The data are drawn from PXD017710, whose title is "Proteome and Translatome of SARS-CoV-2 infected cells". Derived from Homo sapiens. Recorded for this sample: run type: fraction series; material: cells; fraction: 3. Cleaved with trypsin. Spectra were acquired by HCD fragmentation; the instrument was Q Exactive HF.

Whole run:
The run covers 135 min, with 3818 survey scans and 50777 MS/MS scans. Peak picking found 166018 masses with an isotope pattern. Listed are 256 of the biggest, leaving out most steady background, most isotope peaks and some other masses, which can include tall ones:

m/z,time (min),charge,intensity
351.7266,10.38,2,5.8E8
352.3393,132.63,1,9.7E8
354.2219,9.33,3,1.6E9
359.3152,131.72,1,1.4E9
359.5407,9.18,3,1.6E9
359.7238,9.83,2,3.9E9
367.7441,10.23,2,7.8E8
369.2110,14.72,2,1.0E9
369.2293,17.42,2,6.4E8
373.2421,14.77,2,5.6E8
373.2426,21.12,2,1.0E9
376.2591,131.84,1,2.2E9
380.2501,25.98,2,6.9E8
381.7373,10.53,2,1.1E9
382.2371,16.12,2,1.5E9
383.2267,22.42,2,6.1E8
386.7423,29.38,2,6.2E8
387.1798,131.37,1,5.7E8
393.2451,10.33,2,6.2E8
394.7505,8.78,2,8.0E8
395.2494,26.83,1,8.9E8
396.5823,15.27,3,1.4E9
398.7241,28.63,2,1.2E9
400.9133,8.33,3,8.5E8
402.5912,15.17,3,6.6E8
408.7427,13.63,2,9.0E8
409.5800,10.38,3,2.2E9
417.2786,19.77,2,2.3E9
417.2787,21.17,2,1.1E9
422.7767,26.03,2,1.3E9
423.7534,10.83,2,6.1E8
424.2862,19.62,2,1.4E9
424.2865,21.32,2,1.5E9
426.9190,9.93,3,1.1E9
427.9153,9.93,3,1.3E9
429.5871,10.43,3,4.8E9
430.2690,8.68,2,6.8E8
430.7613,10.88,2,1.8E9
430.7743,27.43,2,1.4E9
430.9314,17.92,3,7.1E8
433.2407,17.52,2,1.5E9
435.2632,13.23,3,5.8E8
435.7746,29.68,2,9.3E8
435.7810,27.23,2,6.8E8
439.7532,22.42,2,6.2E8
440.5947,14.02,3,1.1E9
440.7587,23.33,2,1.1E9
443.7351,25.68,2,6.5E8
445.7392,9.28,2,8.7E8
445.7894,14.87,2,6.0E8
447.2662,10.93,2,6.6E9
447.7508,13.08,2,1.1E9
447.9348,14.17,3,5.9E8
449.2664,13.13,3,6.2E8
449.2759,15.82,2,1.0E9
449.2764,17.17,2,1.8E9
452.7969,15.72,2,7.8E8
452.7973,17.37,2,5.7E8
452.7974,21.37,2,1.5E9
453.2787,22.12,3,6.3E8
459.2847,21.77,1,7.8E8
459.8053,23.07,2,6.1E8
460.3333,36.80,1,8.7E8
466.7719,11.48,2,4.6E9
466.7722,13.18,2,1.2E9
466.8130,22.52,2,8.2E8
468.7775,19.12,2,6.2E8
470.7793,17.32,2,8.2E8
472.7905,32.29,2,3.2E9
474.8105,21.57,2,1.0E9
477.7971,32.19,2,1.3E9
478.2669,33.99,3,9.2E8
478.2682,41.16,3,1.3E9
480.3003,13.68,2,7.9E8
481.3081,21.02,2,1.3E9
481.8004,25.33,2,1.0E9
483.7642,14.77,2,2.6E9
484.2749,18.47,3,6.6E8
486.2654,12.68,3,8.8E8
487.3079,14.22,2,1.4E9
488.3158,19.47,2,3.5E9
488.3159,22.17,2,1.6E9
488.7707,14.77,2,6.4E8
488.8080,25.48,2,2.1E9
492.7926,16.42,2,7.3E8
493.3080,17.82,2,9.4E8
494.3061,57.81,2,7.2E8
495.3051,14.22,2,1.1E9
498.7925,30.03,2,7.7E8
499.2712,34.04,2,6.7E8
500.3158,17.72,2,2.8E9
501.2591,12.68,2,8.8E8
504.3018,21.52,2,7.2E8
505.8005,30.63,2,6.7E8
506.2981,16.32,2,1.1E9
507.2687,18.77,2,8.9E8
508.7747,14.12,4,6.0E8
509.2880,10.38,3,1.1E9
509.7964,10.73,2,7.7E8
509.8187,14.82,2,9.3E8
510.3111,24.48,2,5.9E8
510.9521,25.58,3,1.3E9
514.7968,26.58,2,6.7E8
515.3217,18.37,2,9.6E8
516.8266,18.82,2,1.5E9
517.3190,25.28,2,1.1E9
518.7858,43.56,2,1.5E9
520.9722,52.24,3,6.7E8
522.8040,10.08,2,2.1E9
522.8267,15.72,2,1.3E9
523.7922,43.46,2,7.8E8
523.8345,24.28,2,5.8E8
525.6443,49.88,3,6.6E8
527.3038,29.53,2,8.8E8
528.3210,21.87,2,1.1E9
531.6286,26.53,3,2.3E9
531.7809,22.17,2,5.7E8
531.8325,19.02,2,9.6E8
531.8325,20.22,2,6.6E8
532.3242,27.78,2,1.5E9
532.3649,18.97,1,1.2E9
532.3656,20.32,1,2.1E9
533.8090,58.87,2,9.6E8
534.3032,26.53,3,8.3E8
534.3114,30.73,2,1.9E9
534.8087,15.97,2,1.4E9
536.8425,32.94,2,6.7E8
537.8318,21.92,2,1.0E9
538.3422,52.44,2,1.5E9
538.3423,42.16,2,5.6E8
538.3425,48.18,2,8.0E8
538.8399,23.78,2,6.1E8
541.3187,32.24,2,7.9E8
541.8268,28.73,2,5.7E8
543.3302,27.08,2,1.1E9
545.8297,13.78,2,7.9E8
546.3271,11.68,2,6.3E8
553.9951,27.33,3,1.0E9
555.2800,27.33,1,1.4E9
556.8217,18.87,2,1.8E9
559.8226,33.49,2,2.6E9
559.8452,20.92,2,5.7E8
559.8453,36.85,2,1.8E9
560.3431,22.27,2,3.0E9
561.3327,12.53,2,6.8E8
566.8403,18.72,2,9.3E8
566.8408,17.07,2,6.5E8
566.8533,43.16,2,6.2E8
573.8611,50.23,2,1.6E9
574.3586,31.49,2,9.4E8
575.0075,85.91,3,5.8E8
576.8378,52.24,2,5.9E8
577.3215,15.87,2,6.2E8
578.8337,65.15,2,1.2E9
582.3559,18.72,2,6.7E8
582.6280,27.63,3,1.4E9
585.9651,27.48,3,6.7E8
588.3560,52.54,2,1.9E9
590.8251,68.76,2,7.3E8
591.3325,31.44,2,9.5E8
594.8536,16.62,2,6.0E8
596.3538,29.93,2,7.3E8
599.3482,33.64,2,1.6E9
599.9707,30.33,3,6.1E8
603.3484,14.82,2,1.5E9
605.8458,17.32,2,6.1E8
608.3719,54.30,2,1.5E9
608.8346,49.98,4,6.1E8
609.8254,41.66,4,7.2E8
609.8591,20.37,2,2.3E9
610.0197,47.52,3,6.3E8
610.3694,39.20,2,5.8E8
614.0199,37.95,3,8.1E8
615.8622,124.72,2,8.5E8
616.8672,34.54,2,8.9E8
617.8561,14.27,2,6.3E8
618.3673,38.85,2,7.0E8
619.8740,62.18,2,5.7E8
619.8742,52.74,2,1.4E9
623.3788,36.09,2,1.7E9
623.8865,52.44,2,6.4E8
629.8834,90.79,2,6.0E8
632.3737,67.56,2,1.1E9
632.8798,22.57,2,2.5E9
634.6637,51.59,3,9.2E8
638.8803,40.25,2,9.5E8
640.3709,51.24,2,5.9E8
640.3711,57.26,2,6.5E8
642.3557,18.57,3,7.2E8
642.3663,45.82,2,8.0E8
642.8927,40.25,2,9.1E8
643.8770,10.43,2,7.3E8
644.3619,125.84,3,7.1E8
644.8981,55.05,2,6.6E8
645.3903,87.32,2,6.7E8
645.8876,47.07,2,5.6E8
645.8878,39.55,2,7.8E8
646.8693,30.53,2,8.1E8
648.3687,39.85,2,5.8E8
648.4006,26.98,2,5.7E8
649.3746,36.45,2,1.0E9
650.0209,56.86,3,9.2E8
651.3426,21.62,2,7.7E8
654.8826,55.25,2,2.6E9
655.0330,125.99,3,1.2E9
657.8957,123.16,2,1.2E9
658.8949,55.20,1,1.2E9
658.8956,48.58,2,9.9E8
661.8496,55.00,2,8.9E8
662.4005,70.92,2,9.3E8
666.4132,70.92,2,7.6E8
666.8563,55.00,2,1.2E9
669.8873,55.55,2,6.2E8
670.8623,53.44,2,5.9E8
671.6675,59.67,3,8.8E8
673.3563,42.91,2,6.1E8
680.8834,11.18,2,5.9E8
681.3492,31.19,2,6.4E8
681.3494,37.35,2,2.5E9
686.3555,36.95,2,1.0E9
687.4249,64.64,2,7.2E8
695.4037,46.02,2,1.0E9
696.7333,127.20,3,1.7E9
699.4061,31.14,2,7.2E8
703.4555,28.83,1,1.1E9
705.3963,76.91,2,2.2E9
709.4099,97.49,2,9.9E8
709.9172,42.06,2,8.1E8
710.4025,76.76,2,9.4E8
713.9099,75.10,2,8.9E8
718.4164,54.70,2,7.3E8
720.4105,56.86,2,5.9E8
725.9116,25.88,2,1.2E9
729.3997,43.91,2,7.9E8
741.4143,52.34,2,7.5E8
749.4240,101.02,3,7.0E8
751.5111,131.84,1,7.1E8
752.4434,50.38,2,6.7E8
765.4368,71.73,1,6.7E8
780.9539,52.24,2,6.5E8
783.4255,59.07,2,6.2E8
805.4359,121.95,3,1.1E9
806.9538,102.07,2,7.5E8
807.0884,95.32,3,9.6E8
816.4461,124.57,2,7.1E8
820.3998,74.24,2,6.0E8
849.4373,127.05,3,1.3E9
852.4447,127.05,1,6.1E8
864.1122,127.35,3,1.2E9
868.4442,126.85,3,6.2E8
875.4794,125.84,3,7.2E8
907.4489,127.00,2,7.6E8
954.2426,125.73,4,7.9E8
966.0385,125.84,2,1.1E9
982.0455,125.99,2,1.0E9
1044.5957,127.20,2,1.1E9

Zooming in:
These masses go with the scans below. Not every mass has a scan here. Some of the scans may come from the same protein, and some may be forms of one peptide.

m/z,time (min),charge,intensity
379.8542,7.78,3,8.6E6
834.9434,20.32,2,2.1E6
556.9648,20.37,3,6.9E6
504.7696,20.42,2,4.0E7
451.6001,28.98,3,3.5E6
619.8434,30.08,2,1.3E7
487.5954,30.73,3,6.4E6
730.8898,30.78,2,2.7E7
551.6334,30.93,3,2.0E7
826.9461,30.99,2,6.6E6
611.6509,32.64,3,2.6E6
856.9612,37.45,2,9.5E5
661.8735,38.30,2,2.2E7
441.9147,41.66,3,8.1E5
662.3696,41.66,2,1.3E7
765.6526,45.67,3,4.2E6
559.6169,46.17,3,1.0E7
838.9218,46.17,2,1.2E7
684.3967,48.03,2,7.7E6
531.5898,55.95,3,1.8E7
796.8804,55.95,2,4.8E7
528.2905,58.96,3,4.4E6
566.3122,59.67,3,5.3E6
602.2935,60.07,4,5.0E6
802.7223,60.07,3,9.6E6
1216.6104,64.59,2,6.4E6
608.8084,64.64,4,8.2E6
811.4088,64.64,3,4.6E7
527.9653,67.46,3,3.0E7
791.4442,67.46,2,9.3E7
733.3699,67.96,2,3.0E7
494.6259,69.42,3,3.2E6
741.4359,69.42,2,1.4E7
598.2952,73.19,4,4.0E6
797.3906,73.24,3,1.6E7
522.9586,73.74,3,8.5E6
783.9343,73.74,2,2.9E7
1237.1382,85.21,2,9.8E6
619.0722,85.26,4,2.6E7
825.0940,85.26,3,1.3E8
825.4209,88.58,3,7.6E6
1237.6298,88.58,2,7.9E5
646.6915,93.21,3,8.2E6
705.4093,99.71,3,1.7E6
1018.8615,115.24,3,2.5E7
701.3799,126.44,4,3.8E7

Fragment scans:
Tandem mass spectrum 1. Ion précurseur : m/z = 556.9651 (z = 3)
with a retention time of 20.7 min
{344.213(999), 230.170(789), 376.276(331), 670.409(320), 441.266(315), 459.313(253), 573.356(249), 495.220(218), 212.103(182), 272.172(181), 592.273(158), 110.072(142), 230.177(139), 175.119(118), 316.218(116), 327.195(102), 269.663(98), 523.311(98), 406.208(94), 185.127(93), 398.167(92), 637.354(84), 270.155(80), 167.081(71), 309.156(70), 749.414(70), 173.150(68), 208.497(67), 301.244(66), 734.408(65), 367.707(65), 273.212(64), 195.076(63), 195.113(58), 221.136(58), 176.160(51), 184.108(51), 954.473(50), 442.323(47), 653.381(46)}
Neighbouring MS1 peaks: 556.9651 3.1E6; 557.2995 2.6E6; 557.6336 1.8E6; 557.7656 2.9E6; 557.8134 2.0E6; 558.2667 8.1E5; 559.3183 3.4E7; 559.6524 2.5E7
Peak labels:
  376.28 y1
  523.31 y2
  637.35 y3
  734.41 y4
  367.71 y4++
  344.21 b1
  441.27 b2
  749.41 b5
  459.31 y2-CH4SO
  573.36 y3-CH4SO
  670.41 y4-CH4SO
  316.22 a1
  309.16 int(PPN)
  398.17 int(PNAD)
  406.21 int(PPPN)
  495.22 int(PPNAD)
  592.27 int(PPPNAD)
  230.17 intact tag
Suggested sequence: (+229.16)-NPPPNADPNM(+15.99)K(+229.16) 0.99

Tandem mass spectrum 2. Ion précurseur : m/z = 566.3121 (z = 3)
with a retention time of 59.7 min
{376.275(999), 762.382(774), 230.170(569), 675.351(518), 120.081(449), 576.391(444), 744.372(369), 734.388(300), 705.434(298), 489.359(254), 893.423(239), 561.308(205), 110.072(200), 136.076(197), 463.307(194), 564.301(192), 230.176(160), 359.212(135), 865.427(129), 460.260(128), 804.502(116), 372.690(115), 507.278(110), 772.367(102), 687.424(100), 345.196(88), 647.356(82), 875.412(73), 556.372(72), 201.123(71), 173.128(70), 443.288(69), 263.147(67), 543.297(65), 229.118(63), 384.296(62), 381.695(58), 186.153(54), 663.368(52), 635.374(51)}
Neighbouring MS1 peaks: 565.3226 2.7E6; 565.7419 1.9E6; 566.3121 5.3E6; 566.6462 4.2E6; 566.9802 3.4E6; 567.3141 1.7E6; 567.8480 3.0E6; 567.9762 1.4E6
Peak labels:
  376.28 y1
  489.36 y2
  576.39 y3
  705.43 y4
  804.50 y5
  359.21 b1
  460.26 b2
  561.31 b3
  675.35 b4
  762.38 b5
  893.42 b6
  687.42 y4-H2O
  543.30 b3-H2O
  744.37 b5-H2O
  875.41 b6-H2O
  647.36 a4
  734.39 a5
  865.43 a6
  173.13 int(SI-CO)
  201.12 int(SI)
  229.12 int(VE)
  230.17 intact tag
Suggested sequence: (+229.16)-ETTNSMVESIK(+229.16) 0.99

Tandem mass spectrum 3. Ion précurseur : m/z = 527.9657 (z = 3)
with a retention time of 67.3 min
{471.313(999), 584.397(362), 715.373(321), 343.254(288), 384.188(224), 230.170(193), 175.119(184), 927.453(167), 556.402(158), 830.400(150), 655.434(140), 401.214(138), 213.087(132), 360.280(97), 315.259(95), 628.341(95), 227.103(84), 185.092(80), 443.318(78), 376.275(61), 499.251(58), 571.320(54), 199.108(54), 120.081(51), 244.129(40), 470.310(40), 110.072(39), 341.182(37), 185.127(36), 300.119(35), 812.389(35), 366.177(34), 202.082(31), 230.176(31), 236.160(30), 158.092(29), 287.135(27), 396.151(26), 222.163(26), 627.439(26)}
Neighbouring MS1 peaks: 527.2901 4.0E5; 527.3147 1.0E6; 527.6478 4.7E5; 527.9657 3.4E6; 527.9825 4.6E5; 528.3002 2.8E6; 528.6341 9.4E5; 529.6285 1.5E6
Peak labels:
  175.12 y1
  401.21 y3
  571.32 y5
  628.34 y6
  715.37 y7
  830.40 y8
  927.45 y9
  343.25 b1
  471.31 b2
  584.40 b3
  655.43 b4
  158.09 y1-NH3
  287.14 y2-NH3
  384.19 y3-NH3
  812.39 y8-H2O
  315.26 a1
  443.32 a2
  556.40 a3
  627.44 a4
  185.09 int(PD-CO)
  185.13 int(IA)
  199.11 int(PE-CO)
  202.08 int(SGG)
  213.09 int(PD)
  227.10 int(PE)
  300.12 int(PDS)
  230.17 intact tag
Suggested sequence: (+229.16)-IQIAPDSGGLPER 0.99

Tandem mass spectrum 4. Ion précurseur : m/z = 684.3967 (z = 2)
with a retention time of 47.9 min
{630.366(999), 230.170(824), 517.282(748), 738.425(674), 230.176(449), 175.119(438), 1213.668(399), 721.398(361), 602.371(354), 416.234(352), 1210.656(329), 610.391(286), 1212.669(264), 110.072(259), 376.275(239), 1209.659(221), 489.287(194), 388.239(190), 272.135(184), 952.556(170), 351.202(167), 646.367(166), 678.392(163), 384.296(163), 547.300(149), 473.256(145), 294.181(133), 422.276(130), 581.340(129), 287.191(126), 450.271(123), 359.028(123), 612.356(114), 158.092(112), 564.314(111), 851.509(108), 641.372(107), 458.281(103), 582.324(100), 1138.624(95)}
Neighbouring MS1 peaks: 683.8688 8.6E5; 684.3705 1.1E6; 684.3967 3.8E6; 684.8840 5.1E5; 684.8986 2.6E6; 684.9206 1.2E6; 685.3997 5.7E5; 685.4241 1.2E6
Peak labels:
  175.12 y1
  641.37 y6
  738.43 y7
  851.51 y8
  952.56 y9
  287.19 b1
  416.23 b2
  517.28 b3
  630.37 b4
  158.09 y1-NH3
  272.14 y2-NH3
  721.40 y7-NH3
  612.36 b4-H2O
  388.24 a2
  489.29 a3
  602.37 a4
  294.18 int(PPV)
  351.20 int(PPVG)
  450.27 int(PPVGV)
  564.31 int(PPVGVN)
  230.17 intact tag
Suggested sequence: (+229.16)-GETLPPVGVNR 0.99

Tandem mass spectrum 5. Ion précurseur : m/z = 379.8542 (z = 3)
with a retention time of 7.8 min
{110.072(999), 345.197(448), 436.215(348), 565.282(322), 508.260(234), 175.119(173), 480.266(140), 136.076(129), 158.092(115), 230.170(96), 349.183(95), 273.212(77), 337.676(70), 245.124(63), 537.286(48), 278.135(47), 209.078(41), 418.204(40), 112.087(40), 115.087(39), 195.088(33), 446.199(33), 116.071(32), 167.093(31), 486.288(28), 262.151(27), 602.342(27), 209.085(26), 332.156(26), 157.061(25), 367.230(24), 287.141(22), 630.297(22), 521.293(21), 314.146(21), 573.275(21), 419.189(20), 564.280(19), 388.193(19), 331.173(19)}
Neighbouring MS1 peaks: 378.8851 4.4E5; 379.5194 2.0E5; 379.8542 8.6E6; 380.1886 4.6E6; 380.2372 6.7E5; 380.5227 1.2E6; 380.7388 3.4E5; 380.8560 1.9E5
Peak labels:
  175.12 y1
  262.15 y2
  349.18 y3
  436.22 y4
  573.28 y5
  287.14 y5++
  630.30 y6
  345.20 b1
  508.26 b2
  565.28 b3
  158.09 y1-NH3
  245.12 y2-NH3
  331.17 y3-H2O
  332.16 y3-NH3
  418.20 y4-H2O
  419.19 y4-NH3
  278.14 y5-H2O++
  480.27 a2
  537.29 a3
  167.09 int(GH-CO)
  195.09 int(GH)
  110.07 immonium H
  112.09 immonium R-NH3
  136.08 immonium Y
  230.17 intact tag
Suggested sequence: (+229.16)-DYGHSSSR 0.99

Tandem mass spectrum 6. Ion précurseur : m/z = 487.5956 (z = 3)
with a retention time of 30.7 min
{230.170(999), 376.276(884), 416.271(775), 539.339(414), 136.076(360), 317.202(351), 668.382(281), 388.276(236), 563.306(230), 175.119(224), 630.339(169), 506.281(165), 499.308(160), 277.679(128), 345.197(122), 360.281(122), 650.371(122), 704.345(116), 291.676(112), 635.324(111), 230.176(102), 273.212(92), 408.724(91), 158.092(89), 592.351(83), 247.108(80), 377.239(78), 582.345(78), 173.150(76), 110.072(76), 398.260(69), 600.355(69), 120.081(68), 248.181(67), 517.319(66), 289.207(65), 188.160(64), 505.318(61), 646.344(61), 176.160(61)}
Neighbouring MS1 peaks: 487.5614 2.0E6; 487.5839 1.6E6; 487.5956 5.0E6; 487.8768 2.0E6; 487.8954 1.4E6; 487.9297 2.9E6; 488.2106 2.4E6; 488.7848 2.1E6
Peak labels:
  376.28 y1
  539.34 y2
  668.38 y3
  317.20 b1
  416.27 b2
  563.31 b3
  650.37 y3-H2O
  398.26 b2-H2O
  499.31 b3-CH4SO
  600.36 b4-CH4SO
  646.34 b4-H2O
  289.21 a1
  388.28 a2
  136.08 immonium Y
  230.17 intact tag
Suggested sequence: (+229.16)-SVM(+15.99)TEEYK(+229.16) 0.99

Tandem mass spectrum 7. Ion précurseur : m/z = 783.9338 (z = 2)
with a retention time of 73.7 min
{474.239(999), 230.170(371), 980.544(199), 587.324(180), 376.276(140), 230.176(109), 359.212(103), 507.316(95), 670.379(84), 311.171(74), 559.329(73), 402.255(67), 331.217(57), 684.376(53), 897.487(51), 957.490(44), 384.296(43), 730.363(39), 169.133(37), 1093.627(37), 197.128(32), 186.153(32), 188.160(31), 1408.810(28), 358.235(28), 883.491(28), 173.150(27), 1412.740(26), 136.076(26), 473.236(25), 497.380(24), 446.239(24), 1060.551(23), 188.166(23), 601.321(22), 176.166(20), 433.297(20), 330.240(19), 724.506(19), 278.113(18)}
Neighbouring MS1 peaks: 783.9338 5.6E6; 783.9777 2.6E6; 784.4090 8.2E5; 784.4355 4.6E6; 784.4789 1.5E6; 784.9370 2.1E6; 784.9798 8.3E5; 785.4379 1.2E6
Peak labels:
  376.28 y1
  507.32 y2
  670.38 y3
  883.49 y5
  980.54 y6
  1093.63 y7
  359.21 b1
  474.24 b2
  587.32 b3
  684.38 b4
  897.49 b6
  1060.55 b7
  331.22 a1
  559.33 a3
  169.13 int(PV-CO)
  197.13 int(PV)
  278.11 int(NY)
  311.17 int(PVN)
  136.08 immonium Y
  230.17 intact tag
Suggested sequence: (+229.16)-EDIPVNYMK(+229.16) 0.99

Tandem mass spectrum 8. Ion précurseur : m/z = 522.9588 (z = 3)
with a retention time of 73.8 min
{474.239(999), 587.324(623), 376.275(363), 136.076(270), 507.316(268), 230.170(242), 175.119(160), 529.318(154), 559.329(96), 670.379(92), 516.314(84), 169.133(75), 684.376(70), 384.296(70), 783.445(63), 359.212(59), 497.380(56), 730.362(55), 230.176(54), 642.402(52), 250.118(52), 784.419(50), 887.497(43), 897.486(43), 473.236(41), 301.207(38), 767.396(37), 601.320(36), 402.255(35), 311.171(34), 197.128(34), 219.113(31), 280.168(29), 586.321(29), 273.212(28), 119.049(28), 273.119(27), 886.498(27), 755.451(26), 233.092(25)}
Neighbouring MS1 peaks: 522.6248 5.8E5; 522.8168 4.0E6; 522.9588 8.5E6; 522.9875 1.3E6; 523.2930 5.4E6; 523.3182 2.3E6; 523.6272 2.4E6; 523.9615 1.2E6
Same neutral mass as scan 7, in a different charge state and at about the same time. Shared peaks include scan 7's b1, b2, b3, b4, b6, y1, y2 and y3.
Peak labels:
  376.28 y1
  507.32 y2
  670.38 y3
  784.42 y4
  359.21 b1
  474.24 b2
  587.32 b3
  684.38 b4
  783.45 b5
  897.49 b6
  767.40 y4-NH3
  559.33 a3
  755.45 a5
  169.13 int(PV-CO)
  197.13 int(PV)
  311.17 int(PVN)
  136.08 immonium Y
  230.17 intact tag
Suggested sequence: (+229.16)-EDIPVNYMK(+229.16) 0.99

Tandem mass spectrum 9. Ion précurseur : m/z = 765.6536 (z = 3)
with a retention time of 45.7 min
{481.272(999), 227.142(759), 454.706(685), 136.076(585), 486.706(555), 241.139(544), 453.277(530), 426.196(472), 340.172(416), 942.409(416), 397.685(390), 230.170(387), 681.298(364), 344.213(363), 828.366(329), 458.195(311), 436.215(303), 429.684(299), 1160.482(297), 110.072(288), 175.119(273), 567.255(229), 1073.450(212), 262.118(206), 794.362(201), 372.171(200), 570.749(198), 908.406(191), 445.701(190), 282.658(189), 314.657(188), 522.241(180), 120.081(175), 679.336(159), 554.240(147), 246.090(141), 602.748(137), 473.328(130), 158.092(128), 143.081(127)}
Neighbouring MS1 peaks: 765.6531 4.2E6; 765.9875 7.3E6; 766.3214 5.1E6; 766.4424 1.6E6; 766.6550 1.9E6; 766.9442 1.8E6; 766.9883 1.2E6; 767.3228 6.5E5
Peak labels:
  175.12 y1
  436.22 y4
  567.26 y5
  681.30 y6
  828.37 y7
  942.41 y8
  1073.45 y9
  1160.48 y10
  344.21 b2
  481.27 b3
  241.14 b3++
  314.66 b4++
  372.17 b5++
  429.68 b6++
  458.20 b7++
  486.71 b8++
  158.09 y1-NH3
  679.34 b5-CH4SO
  794.36 b6-CH4SO
  908.41 b8-CH4SO
  602.75 b10-H2O++
  453.28 a3
  246.09 int(MN)
  262.12 int(NF)
  110.07 immonium H
  120.08 immonium F
  136.08 immonium Y
  230.17 intact tag
Suggested sequence: (+229.16)-GGHM(+15.99)DDGGYSMNFNMSSSR 0.99

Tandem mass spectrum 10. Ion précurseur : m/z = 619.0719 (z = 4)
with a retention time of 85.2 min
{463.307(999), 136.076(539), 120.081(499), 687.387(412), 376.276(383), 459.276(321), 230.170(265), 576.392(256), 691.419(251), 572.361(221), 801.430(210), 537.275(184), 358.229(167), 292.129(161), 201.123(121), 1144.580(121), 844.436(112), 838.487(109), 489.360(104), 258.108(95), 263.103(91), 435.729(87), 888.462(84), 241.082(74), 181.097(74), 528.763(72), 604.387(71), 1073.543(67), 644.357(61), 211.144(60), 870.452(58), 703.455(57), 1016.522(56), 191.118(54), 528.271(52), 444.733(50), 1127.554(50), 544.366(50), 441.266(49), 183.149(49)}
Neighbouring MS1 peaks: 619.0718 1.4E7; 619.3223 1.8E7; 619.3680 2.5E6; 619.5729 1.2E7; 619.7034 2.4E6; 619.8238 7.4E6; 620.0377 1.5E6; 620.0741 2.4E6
Peak labels:
  376.28 y1
  463.31 y2
  576.39 y3
  691.42 y4
  838.49 y5
  358.23 b1
  459.28 b2
  572.36 b3
  687.39 b4
  801.43 b5
  888.46 b6
  1016.52 b7
  1073.54 b8
  1144.58 b9
  441.27 b2-H2O
  870.45 b6-H2O
  1127.55 b9-NH3
  544.37 a3
  201.12 int(IS)
  258.11 int(QE)
  263.10 int(FD)
  292.13 int(YQ)
  120.08 immonium F
  136.08 immonium Y
  230.17 intact tag
Suggested sequence: (+229.16)-QTIDNSQGAYQEAFDISK(+229.16) 0.99

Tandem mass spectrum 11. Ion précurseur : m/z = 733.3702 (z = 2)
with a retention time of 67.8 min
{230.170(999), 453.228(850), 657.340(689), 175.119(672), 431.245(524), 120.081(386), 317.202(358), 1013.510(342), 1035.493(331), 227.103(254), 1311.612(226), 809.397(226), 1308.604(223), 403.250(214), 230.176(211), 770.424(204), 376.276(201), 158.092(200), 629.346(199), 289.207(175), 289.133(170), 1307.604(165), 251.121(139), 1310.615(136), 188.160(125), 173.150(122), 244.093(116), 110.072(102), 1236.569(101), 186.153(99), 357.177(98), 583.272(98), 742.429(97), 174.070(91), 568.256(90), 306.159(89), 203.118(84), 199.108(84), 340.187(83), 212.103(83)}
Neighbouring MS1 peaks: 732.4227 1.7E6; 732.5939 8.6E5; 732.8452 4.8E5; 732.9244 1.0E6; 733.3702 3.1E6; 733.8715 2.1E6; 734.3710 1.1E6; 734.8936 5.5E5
Peak labels:
  175.12 y1
  306.16 y2
  453.23 y3
  568.26 y4
  809.40 y6
  1035.49 y8
  317.20 b1
  431.25 b2
  657.34 b4
  770.42 b5
  1013.51 b7
  158.09 y1-NH3
  289.13 y2-NH3
  289.21 a1
  403.25 a2
  629.35 a4
  742.43 a5
  199.11 int(PE-CO)
  212.10 int(NP)
  227.10 int(PE)
  244.09 int(QD)
  340.19 int(PEI)
  357.18 int(IQD)
  583.27 int(PEIQD)
  120.08 immonium F
  230.17 intact tag
Suggested sequence: (+229.16)-SNPEIQDFMR 0.99

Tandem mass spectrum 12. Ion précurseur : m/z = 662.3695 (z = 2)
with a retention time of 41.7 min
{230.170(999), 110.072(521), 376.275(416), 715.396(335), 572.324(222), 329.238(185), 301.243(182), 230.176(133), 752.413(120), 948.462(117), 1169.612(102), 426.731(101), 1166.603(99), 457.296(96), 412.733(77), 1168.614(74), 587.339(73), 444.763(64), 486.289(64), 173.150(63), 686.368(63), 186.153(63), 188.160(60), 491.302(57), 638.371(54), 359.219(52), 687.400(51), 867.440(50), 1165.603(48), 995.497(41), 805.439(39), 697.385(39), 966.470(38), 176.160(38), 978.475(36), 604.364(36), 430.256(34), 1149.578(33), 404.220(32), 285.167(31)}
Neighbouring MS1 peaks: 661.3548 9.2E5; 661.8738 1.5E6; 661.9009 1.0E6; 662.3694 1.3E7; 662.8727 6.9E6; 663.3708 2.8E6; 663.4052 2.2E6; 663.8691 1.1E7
Peak labels:
  376.28 y1
  491.30 y2
  638.37 y3
  752.41 y4
  867.44 y5
  995.50 y6
  329.24 b1
  457.30 b2
  572.32 b3
  686.37 b4
  948.46 b6
  978.48 y6-NH3
  301.24 a1
  230.17 intact tag
Suggested sequence: (+229.16)-VQDNFDK(+229.16) 0.99

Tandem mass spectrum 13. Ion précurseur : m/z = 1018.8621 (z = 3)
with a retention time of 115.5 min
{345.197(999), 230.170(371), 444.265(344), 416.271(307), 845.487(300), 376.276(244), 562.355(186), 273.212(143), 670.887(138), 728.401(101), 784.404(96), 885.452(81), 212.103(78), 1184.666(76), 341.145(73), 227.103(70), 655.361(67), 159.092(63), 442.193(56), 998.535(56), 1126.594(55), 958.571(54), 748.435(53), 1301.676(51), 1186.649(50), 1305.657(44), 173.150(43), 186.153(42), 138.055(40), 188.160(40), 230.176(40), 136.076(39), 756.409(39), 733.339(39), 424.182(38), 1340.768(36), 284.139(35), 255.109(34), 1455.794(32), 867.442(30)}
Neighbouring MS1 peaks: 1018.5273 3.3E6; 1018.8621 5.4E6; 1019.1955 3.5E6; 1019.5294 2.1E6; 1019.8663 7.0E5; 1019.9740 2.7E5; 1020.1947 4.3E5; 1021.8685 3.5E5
Peak labels: no assignments
Suggested sequence: no reliable match

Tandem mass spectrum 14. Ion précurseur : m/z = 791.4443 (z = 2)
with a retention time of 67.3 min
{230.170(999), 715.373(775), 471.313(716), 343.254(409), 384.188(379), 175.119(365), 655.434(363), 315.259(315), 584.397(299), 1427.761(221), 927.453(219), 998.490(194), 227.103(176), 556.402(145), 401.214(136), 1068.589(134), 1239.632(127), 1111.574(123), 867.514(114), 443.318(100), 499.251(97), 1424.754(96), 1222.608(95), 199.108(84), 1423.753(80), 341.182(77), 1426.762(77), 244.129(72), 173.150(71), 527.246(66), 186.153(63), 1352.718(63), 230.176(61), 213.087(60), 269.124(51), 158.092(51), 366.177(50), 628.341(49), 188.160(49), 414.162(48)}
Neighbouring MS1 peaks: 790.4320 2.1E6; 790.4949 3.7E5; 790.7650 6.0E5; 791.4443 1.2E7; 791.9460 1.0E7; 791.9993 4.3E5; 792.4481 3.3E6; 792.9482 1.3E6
Same neutral mass as scan 3, in a different charge state and at about the same time. The peaks in common include scan 3's b2, b3, b4, y1, y3, y6, y7 and y9.
Peak labels:
  175.12 y1
  401.21 y3
  628.34 y6
  715.37 y7
  927.45 y9
  998.49 y10
  1111.57 y11
  1239.63 y12
  343.25 b1
  471.31 b2
  584.40 b3
  655.43 b4
  867.51 b6
  1068.59 b9
  158.09 y1-NH3
  384.19 y3-NH3
  1222.61 y12-NH3
  315.26 a1
  443.32 a2
  556.40 a3
  199.11 int(PE-CO)
  213.09 int(PD)
  227.10 int(PE)
  414.16 int(PDSGG)
  527.25 int(PDSGGL)
  230.17 intact tag
Suggested sequence: (+229.16)-IQIAPDSGGLPER 0.99

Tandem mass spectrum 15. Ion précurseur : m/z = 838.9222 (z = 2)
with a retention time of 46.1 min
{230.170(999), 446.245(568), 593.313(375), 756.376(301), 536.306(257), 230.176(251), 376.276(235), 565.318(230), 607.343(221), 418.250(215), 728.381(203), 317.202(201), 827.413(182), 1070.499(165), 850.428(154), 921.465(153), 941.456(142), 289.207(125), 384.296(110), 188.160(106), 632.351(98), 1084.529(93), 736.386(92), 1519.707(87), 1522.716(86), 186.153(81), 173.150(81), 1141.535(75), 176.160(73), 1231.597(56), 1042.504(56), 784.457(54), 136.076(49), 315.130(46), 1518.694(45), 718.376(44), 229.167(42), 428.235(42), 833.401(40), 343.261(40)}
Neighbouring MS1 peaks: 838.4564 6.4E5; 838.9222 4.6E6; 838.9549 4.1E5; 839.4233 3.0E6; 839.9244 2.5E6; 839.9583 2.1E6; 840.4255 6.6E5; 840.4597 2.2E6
Peak labels:
  376.28 y1
  536.31 y2
  607.34 y3
  736.39 y4
  850.43 y5
  921.47 y6
  1084.53 y7
  1231.60 y8
  317.20 b1
  446.25 b2
  593.31 b3
  756.38 b4
  827.41 b5
  941.46 b6
  1070.50 b7
  1141.54 b8
  718.38 y4-H2O
  833.40 y5-NH3
  428.24 b2-H2O
  289.21 a1
  418.25 a2
  565.32 a3
  728.38 a4
  1042.50 a7
  315.13 int(ANE)
  136.08 immonium Y
  230.17 intact tag
Suggested sequence: (+229.16)-SEFYANEAC(+57.02)K(+229.16) 0.99

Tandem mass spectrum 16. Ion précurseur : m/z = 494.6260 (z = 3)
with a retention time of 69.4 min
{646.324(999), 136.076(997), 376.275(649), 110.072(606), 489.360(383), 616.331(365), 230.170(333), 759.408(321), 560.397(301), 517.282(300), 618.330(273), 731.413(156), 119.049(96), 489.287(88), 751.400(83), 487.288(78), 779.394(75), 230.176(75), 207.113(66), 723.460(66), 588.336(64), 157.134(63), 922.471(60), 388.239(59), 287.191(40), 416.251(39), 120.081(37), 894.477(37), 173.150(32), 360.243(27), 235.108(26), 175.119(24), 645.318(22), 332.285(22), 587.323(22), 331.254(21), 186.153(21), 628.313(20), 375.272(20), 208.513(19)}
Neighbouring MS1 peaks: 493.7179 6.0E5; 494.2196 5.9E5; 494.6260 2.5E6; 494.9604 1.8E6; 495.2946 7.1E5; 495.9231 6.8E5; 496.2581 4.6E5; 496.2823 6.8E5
Peak labels:
  376.28 y1
  489.36 y2
  560.40 y3
  723.46 y4
  287.19 b1
  388.24 b2
  517.28 b3
  646.32 b4
  759.41 b5
  922.47 b6
  628.31 b4-H2O
  360.24 a2
  489.29 a3
  618.33 a4
  731.41 a5
  894.48 a6
  207.11 int(YA-CO)
  235.11 int(YA)
  136.08 immonium Y
  230.17 intact tag
Suggested sequence: (+229.16)-GTEELYAIK(+229.16) 0.99

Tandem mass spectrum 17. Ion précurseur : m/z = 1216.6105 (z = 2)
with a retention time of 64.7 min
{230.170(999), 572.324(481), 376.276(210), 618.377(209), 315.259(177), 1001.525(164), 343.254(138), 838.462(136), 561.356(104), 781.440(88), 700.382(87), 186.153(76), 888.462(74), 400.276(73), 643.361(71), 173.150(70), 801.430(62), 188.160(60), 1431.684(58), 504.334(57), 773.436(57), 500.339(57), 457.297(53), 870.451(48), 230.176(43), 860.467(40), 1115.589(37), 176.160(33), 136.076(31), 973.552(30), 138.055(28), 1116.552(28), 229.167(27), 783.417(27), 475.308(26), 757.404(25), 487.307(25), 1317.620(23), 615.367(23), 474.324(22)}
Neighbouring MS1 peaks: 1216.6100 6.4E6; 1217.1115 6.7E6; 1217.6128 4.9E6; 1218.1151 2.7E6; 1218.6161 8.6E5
Peak labels:
  376.28 y1
  504.33 y2
  561.36 y3
  618.38 y4
  781.44 y5
  838.46 y6
  1001.53 y7
  1116.55 y8
  1317.62 y10
  343.25 b1
  400.28 b2
  457.30 b3
  572.32 b4
  643.36 b5
  700.38 b6
  801.43 b7
  888.46 b8
  1115.59 b10
  1431.68 b13
  487.31 y2-NH3
  783.42 b7-H2O
  870.45 b8-H2O
  315.26 a1
  615.37 a5
  773.44 a7
  860.47 a8
  136.08 immonium Y
  230.17 intact tag
Suggested sequence: (+229.16)-IGGDAGTSLNSNDYGYGGQK(+229.16) 0.99

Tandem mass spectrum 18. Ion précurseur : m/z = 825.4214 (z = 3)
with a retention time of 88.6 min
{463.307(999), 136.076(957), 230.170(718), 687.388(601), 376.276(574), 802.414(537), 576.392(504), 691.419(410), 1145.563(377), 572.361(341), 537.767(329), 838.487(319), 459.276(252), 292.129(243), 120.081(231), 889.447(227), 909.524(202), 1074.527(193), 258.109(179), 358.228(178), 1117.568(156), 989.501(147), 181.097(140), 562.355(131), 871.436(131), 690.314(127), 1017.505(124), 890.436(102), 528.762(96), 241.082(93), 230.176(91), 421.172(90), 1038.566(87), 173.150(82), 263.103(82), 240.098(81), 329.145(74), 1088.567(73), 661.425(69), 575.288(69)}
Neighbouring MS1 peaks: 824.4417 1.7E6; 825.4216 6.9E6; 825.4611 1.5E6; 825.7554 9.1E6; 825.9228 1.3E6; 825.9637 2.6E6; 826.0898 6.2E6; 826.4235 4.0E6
Against scan 10, this peptide measures about 0.98 Da heavier. Recurring here: scan 10's b2, b3, b4, y1, y2, y3, y4 and y5. Moved by the same mass: that scan's b5 to 802.41, b6 to 889.45, b7 to 1017.51, b8 to 1074.53, b9 to 1145.56.
Peak labels:
  376.28 y1
  463.31 y2
  576.39 y3
  691.42 y4
  838.49 y5
  909.52 y6
  1038.57 y7
  358.23 b1
  459.28 b2
  572.36 b3
  687.39 b4
  802.41 b5
  889.45 b6
  1017.51 b7
  1074.53 b8
  1145.56 b9
  871.44 b6-H2O
  1117.57 a9
  240.10 int(QE-H2O)
  258.11 int(QE)
  263.10 int(FD)
  292.13 int(YQ)
  329.15 int(QEA)
  421.17 int(YQE)
  120.08 immonium F
  136.08 immonium Y
  230.17 intact tag
Suggested sequence: (+229.16)-QTIDN(+0.98)SQGAYQEAFDISK(+229.16) 0.99

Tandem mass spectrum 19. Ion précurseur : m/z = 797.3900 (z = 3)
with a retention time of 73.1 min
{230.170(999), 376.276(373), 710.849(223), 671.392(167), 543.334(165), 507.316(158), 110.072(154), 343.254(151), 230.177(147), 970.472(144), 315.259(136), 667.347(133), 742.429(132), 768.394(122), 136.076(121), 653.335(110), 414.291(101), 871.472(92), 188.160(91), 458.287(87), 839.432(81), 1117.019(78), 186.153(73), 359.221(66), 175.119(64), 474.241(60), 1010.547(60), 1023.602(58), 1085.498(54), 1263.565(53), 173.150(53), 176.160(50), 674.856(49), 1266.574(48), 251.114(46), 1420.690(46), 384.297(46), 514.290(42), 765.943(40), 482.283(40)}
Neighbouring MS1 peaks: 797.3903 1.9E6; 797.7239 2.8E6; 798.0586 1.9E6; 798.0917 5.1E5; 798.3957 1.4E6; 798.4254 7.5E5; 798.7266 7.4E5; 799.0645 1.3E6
Peak labels:
  376.28 y1
  507.32 y2
  667.35 y3
  768.39 y4
  839.43 y5
  970.47 y6
  1085.50 y7
  343.25 b1
  414.29 b2
  543.33 b3
  671.39 b4
  742.43 b5
  871.47 b6
  514.29 b7++
  653.34 b9++
  1420.69 b10
  710.85 b10++
  1010.55 b7-NH3
  315.26 a1
  136.08 immonium Y
  230.17 intact tag
Suggested sequence: (+229.16)-LAEQAERYDDMATC(+57.02)MK(+229.16) 0.99

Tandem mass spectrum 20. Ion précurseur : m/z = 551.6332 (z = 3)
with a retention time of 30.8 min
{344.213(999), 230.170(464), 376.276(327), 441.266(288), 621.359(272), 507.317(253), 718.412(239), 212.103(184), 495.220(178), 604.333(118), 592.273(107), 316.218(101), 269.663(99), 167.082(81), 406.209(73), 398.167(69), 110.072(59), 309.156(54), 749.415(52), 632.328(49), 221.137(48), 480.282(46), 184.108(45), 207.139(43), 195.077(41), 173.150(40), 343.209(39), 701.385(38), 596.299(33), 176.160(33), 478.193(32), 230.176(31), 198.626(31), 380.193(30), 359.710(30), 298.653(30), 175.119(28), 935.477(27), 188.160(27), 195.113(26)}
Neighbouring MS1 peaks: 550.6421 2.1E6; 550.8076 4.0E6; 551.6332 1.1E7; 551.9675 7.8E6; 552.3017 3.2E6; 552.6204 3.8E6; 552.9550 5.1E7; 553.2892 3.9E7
Relative to scan 1, the neutral mass is about 16.00 Da lighter. The peaks in common include that scan's b1, b2, b5 and y1. Shifted by that mass, divided by the ion's charge: that scan's y2 to 507.32, y3 to 621.36, y4 to 718.41, y4++ to 359.71.
Peak labels:
  376.28 y1
  507.32 y2
  621.36 y3
  718.41 y4
  359.71 y4++
  344.21 b1
  441.27 b2
  749.42 b5
  935.48 b7
  604.33 y3-NH3
  701.39 y4-NH3
  316.22 a1
  184.11 int(PN-CO)
  195.11 int(PP)
  212.10 int(PN)
  309.16 int(PPN)
  380.19 int(PPNA)
  398.17 int(PNAD)
  406.21 int(PPPN)
  495.22 int(PPNAD)
  592.27 int(PPPNAD)
  230.17 intact tag
Suggested sequence: (+229.16)-NPPPNADPNMK(+229.16) 0.99

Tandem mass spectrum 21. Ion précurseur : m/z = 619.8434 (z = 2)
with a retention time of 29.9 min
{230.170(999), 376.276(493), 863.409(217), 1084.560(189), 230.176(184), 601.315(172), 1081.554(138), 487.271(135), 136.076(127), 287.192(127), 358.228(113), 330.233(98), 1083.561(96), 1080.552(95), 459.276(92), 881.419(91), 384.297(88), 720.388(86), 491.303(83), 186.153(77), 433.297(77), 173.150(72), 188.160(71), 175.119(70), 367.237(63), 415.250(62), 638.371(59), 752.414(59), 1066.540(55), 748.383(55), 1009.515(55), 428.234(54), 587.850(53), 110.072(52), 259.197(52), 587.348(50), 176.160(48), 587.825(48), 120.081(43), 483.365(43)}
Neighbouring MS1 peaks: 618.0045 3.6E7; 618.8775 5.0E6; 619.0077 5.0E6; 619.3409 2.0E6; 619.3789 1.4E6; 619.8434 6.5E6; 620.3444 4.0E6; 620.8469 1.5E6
Peak labels:
  376.28 y1
  491.30 y2
  638.37 y3
  752.41 y4
  287.19 b1
  358.23 b2
  487.27 b3
  601.32 b4
  748.38 b5
  863.41 b6
  259.20 a1
  330.23 a2
  459.28 a3
  720.39 a5
  120.08 immonium F
  230.17 intact tag
Suggested sequence: (+229.16)-GAENFDK(+229.16) 0.99

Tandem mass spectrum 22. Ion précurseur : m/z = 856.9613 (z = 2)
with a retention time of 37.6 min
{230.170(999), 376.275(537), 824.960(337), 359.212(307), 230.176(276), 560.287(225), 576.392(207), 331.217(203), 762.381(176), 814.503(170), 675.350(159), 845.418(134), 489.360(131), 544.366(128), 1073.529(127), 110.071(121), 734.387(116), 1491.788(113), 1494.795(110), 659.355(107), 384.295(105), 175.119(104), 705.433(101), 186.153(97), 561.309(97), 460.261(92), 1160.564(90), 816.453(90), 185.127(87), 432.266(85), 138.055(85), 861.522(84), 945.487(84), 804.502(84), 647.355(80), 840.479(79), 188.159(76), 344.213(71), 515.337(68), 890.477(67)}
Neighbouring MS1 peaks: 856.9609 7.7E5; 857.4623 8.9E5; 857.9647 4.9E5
Relative to scan 2, the neutral mass is about 15.99 Da heavier. Shared peaks include that scan's b3, b4, b5, y1, y2, y3, y4 and y5.
Peak labels:
  376.28 y1
  489.36 y2
  576.39 y3
  705.43 y4
  804.50 y5
  359.21 b1
  460.26 b2
  561.31 b3
  675.35 b4
  762.38 b5
  845.42 b6-CH4SO
  1073.53 b8-CH4SO
  1160.56 b9-CH4SO
  331.22 a1
  432.27 a2
  647.36 a4
  734.39 a5
  824.96 p-CH4SO++
  230.17 intact tag
Suggested sequence: (+229.16)-ETTNSM(+15.99)VESIK(+229.16) 0.99

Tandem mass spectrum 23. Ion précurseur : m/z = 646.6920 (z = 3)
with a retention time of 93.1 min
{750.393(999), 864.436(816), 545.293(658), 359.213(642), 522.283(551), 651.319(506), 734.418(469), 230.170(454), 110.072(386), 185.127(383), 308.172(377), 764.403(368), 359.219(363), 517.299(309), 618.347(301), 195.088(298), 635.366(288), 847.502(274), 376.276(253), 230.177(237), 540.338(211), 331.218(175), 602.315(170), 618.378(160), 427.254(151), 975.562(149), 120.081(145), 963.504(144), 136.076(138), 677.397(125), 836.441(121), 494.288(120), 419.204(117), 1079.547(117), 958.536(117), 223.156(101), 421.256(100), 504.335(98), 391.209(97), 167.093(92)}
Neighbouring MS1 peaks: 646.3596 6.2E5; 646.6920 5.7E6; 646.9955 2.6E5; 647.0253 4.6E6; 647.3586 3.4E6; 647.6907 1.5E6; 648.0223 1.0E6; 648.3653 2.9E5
Peak labels: no assignments
Suggested sequence: not identified

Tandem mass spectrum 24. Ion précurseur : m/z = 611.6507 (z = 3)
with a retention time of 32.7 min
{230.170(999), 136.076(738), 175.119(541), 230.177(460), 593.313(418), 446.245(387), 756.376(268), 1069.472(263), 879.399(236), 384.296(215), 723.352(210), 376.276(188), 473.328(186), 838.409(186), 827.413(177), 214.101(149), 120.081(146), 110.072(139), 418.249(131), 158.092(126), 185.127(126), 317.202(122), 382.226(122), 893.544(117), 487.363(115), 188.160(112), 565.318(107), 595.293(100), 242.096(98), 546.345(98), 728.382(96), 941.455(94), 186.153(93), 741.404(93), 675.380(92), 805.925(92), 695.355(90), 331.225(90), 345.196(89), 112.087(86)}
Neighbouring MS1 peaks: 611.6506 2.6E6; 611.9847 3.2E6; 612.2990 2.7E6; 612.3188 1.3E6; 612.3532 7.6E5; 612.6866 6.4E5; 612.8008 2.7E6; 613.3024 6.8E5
Against scan 15, this peptide measures about 156.10 Da heavier. Shared peaks include scan 15's b1, b2, b3, b4, b5 and b6.
Peak labels:
  175.12 y1
  382.23 y4++
  317.20 b1
  446.25 b2
  593.31 b3
  756.38 b4
  827.41 b5
  941.46 b6
  158.09 y1-NH3
  675.38 y3-NH3
  418.25 a2
  565.32 a3
  728.38 a4
  112.09 immonium R-NH3
  120.08 immonium F
  136.08 immonium Y
  230.17 intact tag
Suggested sequence: (+229.16)-SEFYANEAC(+57.02)K(+229.16)R 0.99

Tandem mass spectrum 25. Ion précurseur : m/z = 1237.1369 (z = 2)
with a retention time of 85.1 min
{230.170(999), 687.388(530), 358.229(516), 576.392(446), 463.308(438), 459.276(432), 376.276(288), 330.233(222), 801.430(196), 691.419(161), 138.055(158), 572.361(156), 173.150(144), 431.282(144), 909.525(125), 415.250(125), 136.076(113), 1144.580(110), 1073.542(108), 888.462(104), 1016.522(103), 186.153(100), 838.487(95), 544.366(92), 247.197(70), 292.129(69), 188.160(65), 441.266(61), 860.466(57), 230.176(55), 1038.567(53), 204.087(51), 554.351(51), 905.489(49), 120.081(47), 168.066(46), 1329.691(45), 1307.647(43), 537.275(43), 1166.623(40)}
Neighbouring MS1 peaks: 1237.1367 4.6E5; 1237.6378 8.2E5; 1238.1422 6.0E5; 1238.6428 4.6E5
Same neutral mass as scan 10, in a different charge state and at about the same time. Shared peaks include that scan's b7, b8, b9, y1, y2, y3, y4 and y5.
Peak labels:
  376.28 y1
  463.31 y2
  576.39 y3
  691.42 y4
  838.49 y5
  909.53 y6
  1038.57 y7
  1166.62 y8
  1329.69 y9
  358.23 b1
  459.28 b2
  572.36 b3
  687.39 b4
  801.43 b5
  888.46 b6
  1016.52 b7
  1073.54 b8
  1144.58 b9
  1307.65 b10
  441.27 b2-H2O
  554.35 b3-H2O
  330.23 a1
  431.28 a2
  544.37 a3
  860.47 a6
  292.13 int(YQ)
  120.08 immonium F
  136.08 immonium Y
  230.17 intact tag
Suggested sequence: (+229.16)-QTIDNSQGAYQEAFDISK(+229.16) 0.99

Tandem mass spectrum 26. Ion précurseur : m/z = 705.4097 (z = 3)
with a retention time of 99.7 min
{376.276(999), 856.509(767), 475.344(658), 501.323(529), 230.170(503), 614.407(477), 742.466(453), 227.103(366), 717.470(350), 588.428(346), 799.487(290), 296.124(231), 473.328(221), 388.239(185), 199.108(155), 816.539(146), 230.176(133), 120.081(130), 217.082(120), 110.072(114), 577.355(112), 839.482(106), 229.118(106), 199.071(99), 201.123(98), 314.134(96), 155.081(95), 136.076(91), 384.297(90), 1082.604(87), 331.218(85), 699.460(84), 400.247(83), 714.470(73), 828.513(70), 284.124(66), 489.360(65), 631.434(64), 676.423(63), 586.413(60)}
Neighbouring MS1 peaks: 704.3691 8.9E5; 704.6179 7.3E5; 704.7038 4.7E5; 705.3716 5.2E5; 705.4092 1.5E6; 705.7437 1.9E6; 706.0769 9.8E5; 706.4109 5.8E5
Peak labels:
  376.28 y1
  475.34 y2
  588.43 y3
  717.47 y4
  816.54 y5
  331.22 b1
  388.24 b2
  501.32 b3
  614.41 b4
  742.47 b5
  799.49 b6
  856.51 b7
  1082.60 b9
  699.46 y4-H2O
  839.48 b7-NH3
  473.33 a3
  586.41 a4
  714.47 a5
  828.51 a7
  155.08 int(GP)
  199.07 int(ES-H2O)
  199.11 int(PE-CO)
  201.12 int(EV-CO)
  217.08 int(ES)
  227.10 int(PE)
  229.12 int(EV)
  284.12 int(GPE)
  296.12 int(PES-H2O)
  314.13 int(PES)
  230.17 intact tag
Suggested sequence: (+229.16)-TGILQGGPESEVELVK(+229.16) 0.99

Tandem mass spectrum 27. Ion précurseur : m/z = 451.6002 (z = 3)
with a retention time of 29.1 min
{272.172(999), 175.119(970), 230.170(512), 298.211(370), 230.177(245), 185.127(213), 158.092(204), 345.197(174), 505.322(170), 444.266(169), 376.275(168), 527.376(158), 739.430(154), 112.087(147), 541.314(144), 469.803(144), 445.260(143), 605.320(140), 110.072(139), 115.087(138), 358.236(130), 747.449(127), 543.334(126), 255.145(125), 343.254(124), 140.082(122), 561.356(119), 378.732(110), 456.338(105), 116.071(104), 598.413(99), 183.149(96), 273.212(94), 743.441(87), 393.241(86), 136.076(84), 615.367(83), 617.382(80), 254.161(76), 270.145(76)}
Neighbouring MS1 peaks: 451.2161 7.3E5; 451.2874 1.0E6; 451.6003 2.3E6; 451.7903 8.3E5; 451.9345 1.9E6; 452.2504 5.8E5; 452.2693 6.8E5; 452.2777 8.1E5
Peak labels:
  175.12 y1
  272.17 y2
  345.20 b1
  444.27 b2
  543.33 b3
  378.73 b5++
  541.31 b8++
  158.09 y1-NH3
  254.16 y2-H2O
  255.15 y2-NH3
  739.43 b5-NH3
  112.09 immonium R-NH3
  230.17 intact tag
Suggested sequence: (+229.16)-DVVGRPIDPR 0.99

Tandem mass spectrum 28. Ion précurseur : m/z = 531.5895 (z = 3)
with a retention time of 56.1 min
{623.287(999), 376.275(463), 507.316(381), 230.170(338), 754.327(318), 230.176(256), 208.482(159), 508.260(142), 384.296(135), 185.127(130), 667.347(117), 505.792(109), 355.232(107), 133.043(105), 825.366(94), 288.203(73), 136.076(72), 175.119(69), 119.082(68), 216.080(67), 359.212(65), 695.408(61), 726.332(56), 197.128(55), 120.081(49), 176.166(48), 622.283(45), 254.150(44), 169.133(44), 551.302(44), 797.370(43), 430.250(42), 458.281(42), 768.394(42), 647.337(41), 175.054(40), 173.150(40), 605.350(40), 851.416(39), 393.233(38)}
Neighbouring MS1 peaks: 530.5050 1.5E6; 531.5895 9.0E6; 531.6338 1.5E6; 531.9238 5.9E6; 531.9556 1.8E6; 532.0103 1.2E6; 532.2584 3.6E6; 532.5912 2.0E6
Compared with scan 19, the neutral mass is about 797.40 Da lighter. Recurring here: scan 19's y1, y2, y3 and y4. Shifted by that mass: that scan's b10 to 623.29 (b3 here).
Peak labels:
  376.28 y1
  507.32 y2
  667.35 y3
  768.39 y4
  393.23 b1
  508.26 b2
  623.29 b3
  754.33 b4
  825.37 b5
  726.33 a4
  797.37 a5
  133.04 immonium C(cam)
  136.08 immonium Y
  230.17 intact tag
Suggested sequence: (+229.16)-YDDMATC(+57.02)MK(+229.16) 0.99

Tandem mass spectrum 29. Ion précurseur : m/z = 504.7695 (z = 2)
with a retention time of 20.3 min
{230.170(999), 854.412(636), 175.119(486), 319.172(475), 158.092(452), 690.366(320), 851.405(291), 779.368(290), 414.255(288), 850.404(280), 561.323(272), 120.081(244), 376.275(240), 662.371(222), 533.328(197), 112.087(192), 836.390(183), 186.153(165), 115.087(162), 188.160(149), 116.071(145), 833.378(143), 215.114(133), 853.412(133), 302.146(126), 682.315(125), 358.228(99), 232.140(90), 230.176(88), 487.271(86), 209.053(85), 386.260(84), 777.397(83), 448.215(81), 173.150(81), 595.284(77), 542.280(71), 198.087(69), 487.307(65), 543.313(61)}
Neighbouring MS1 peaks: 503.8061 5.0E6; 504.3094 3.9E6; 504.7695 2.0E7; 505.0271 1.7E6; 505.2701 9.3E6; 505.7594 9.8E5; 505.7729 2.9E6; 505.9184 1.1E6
Peak labels:
  175.12 y1
  232.14 y2
  319.17 y3
  448.22 y4
  595.28 y5
  682.32 y6
  414.26 b2
  561.32 b3
  690.37 b4
  777.40 b5
  158.09 y1-NH3
  215.11 y2-NH3
  302.15 y3-NH3
  543.31 b3-H2O
  386.26 a2
  533.33 a3
  662.37 a4
  112.09 immonium R-NH3
  120.08 immonium F
  230.17 intact tag
Suggested sequence: (+229.16)-PSFESGR 0.99

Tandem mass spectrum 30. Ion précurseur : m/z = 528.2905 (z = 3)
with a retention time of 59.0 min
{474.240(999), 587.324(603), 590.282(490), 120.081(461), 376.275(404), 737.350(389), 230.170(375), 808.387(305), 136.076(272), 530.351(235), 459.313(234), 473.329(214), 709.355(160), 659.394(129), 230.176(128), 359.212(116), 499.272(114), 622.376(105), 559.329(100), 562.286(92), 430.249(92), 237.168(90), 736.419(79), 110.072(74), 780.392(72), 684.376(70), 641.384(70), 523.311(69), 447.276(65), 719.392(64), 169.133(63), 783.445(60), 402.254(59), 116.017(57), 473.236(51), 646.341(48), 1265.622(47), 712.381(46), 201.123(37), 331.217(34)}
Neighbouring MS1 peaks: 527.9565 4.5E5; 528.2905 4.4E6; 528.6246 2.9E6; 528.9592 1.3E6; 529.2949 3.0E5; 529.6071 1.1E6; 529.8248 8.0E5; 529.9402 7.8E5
Against scan 8, this peptide measures about 16.00 Da heavier. Recurring here: that scan's b1, b2, b3, b4, b5 and y1. Moved by the same mass: scan 8's y2 to 523.31.
Peak labels:
  376.28 y1
  523.31 y2
  359.21 b1
  474.24 b2
  587.32 b3
  684.38 b4
  783.45 b5
  459.31 y2-CH4SO
  622.38 y3-CH4SO
  736.42 y4-CH4SO
  331.22 a1
  559.33 a3
  136.08 immonium Y
  230.17 intact tag
Suggested sequence: (+229.16)-EDIPVNYM(+15.99)K(+229.16) 0.99

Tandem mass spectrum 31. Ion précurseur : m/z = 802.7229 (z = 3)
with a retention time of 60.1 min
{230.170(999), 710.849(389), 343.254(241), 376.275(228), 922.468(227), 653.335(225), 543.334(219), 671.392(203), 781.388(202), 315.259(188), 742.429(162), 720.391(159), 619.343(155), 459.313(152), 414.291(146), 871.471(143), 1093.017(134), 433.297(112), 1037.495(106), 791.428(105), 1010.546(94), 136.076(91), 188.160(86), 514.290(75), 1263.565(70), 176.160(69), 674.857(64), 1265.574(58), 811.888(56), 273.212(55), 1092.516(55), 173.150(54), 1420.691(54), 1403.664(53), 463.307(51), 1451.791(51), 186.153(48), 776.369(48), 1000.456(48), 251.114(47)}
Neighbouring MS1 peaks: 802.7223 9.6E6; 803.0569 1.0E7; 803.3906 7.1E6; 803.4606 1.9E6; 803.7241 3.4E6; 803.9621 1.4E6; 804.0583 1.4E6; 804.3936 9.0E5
Against scan 19, the neutral mass is about 16.00 Da heavier. Shared peaks include that scan's b4, b5, b6, b7++, b9++, b10, b10++ and y1.
Peak labels:
  376.28 y1
  343.25 b1
  414.29 b2
  543.33 b3
  671.39 b4
  742.43 b5
  871.47 b6
  514.29 b7++
  653.34 b9++
  1420.69 b10
  710.85 b10++
  776.37 b11++
  811.89 b12++
  459.31 y2-CH4SO
  619.34 y3-CH4SO
  720.39 y4-CH4SO
  791.43 y5-CH4SO
  922.47 y6-CH4SO
  1037.50 y7-CH4SO
  1010.55 b7-NH3
  1403.66 b10-NH3
  315.26 a1
  781.39 p-CH4SO+++
  136.08 immonium Y
  230.17 intact tag
Suggested sequence: (+229.16)-LAEQAERYDDMATC(+57.02)M(+15.99)K(+229.16) 0.99

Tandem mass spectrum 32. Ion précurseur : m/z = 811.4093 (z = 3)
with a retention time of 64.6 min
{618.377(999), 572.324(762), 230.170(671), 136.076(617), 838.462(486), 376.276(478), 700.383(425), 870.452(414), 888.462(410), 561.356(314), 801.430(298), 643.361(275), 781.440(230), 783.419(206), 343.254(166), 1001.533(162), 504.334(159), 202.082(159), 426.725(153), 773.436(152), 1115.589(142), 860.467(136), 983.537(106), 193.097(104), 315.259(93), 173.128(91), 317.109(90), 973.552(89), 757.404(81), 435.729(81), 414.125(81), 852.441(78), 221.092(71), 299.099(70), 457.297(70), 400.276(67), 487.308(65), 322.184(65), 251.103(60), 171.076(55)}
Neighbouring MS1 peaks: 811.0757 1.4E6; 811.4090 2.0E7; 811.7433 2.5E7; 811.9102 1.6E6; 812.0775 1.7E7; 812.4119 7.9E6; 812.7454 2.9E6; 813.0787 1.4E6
Same neutral mass as scan 17, at another charge and at about the same time. The peaks in common include scan 17's b8, b10, y1, y2, y3, y4, y5 and y6.
Peak labels:
  376.28 y1
  504.33 y2
  561.36 y3
  618.38 y4
  781.44 y5
  838.46 y6
  343.25 b1
  400.28 b2
  457.30 b3
  572.32 b4
  643.36 b5
  700.38 b6
  801.43 b7
  888.46 b8
  1115.59 b10
  487.31 y2-NH3
  783.42 b7-H2O
  870.45 b8-H2O
  983.54 b9-H2O
  315.26 a1
  773.44 a7
  860.47 a8
  193.10 int(YG-CO)
  202.08 int(NS)
  221.09 int(YG)
  299.10 int(SND-H2O)
  317.11 int(SND)
  136.08 immonium Y
  230.17 intact tag
Suggested sequence: (+229.16)-IGGDAGTSLNSNDYGYGGQK(+229.16) 0.99

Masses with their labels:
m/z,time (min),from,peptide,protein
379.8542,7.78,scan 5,(+229.16)-DYGHSSSR,RBMX (or a close relative)
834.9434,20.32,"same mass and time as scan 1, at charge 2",(+229.16)-NPPPNADPNM(+15.99)K(+229.16),FUBP1
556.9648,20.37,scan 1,(+229.16)-NPPPNADPNM(+15.99)K(+229.16),FUBP1
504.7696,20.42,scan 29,(+229.16)-PSFESGR,RBMX
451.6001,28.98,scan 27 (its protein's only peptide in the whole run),(+229.16)-DVVGRPIDPR,SCAF8 (rests on one peptide)
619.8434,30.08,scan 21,(+229.16)-GAENFDK(+229.16),PRKCA
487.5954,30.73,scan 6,(+229.16)-SVM(+15.99)TEEYK(+229.16),FUBP1
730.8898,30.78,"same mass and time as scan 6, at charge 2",(+229.16)-SVM(+15.99)TEEYK(+229.16),FUBP1
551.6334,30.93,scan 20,(+229.16)-NPPPNADPNMK(+229.16),FUBP1
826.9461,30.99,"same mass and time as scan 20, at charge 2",(+229.16)-NPPPNADPNMK(+229.16),FUBP1
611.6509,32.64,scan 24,(+229.16)-SEFYANEAC(+57.02)K(+229.16)R,ACOT1 (or a close relative)
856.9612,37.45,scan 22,(+229.16)-ETTNSM(+15.99)VESIK(+229.16),OSBPL9
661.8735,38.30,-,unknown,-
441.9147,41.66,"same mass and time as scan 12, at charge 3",(+229.16)-VQDNFDK(+229.16),SWAP70
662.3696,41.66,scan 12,(+229.16)-VQDNFDK(+229.16),SWAP70
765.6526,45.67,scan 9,(+229.16)-GGHM(+15.99)DDGGYSMNFNMSSSR,RBMX (or a close relative)
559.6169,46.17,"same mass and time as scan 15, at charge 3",(+229.16)-SEFYANEAC(+57.02)K(+229.16),ACOT1 (or a close relative)
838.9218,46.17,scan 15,(+229.16)-SEFYANEAC(+57.02)K(+229.16),ACOT1 (or a close relative)
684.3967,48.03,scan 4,(+229.16)-GETLPPVGVNR,ACOT1 (or a close relative)
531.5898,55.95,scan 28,(+229.16)-YDDMATC(+57.02)MK(+229.16),YWHAQ
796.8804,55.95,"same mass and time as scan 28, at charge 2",(+229.16)-YDDMATC(+57.02)MK(+229.16),YWHAQ
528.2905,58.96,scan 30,(+229.16)-EDIPVNYM(+15.99)K(+229.16),HEXA
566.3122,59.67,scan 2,(+229.16)-ETTNSMVESIK(+229.16),OSBPL9
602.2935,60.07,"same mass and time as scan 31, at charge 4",(+229.16)-LAEQAERYDDMATC(+57.02)M(+15.99)K(+229.16),YWHAQ
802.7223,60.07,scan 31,(+229.16)-LAEQAERYDDMATC(+57.02)M(+15.99)K(+229.16),YWHAQ
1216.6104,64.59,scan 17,(+229.16)-IGGDAGTSLNSNDYGYGGQK(+229.16),FUBP1
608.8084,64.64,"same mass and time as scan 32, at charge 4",(+229.16)-IGGDAGTSLNSNDYGYGGQK(+229.16),FUBP1
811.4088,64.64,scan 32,(+229.16)-IGGDAGTSLNSNDYGYGGQK(+229.16),FUBP1
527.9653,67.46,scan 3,(+229.16)-IQIAPDSGGLPER,FUBP1
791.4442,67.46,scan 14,(+229.16)-IQIAPDSGGLPER,FUBP1
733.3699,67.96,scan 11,(+229.16)-SNPEIQDFMR,HEXA
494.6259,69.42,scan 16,(+229.16)-GTEELYAIK(+229.16),PRKCA
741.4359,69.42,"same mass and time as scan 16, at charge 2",(+229.16)-GTEELYAIK(+229.16),PRKCA
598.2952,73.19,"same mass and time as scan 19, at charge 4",(+229.16)-LAEQAERYDDMATC(+57.02)MK(+229.16),YWHAQ
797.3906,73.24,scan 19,(+229.16)-LAEQAERYDDMATC(+57.02)MK(+229.16),YWHAQ
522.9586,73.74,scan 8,(+229.16)-EDIPVNYMK(+229.16),HEXA
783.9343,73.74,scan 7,(+229.16)-EDIPVNYMK(+229.16),HEXA
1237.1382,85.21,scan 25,(+229.16)-QTIDNSQGAYQEAFDISK(+229.16),YWHAQ
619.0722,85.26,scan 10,(+229.16)-QTIDNSQGAYQEAFDISK(+229.16),YWHAQ
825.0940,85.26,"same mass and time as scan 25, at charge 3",(+229.16)-QTIDNSQGAYQEAFDISK(+229.16),YWHAQ
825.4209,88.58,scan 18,(+229.16)-QTIDN(+0.98)SQGAYQEAFDISK(+229.16),YWHAQ
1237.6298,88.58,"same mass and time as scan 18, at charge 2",(+229.16)-QTIDN(+0.98)SQGAYQEAFDISK(+229.16),YWHAQ
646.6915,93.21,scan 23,unknown,-
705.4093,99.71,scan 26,(+229.16)-TGILQGGPESEVELVK(+229.16),PKLR
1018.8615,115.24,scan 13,unknown,-
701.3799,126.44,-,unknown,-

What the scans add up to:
- Scans 1, 3, 6, 14, 17, 20 and 32: 4 peptides of Far upstream element-binding protein 1 (FUBP1, Q96AE4). These scans cover residues 45-64, 99-106, 134-146 and 415-425 of its 644 residues.
- Scans 4, 15 and 24: 3 peptides of Acyl-coenzyme A thioesterase 1 (ACOT1, Q86TX2). These scans cover residues 269-279 and 331-341 of its 421 residues. Each could also come from a close relative.
- Scans 5, 9 and 29: 3 peptides of RNA-binding motif protein, X chromosome (RBMX, P38159). These scans cover residues 87-93, 126-144 and 245-252 of its 391 residues. 2 of the peptides could also come from a close relative.
- Scans 7, 8, 11 and 30: 2 peptides of Beta-hexosaminidase subunit alpha (HEXA, P06865). These scans cover residues 331-340 and 394-402 of its 529 residues.
- Scans 10, 18, 19, 25, 28 and 31: 3 peptides of 14-3-3 protein theta (YWHAQ, P27348). These scans cover residues 12-27 and 140-157 of its 245 residues.
- Scans 16 and 21: 2 peptides of Protein kinase C alpha type (PRKCA, P17252). These scans cover residues 360-368 and 622-628 of its 672 residues.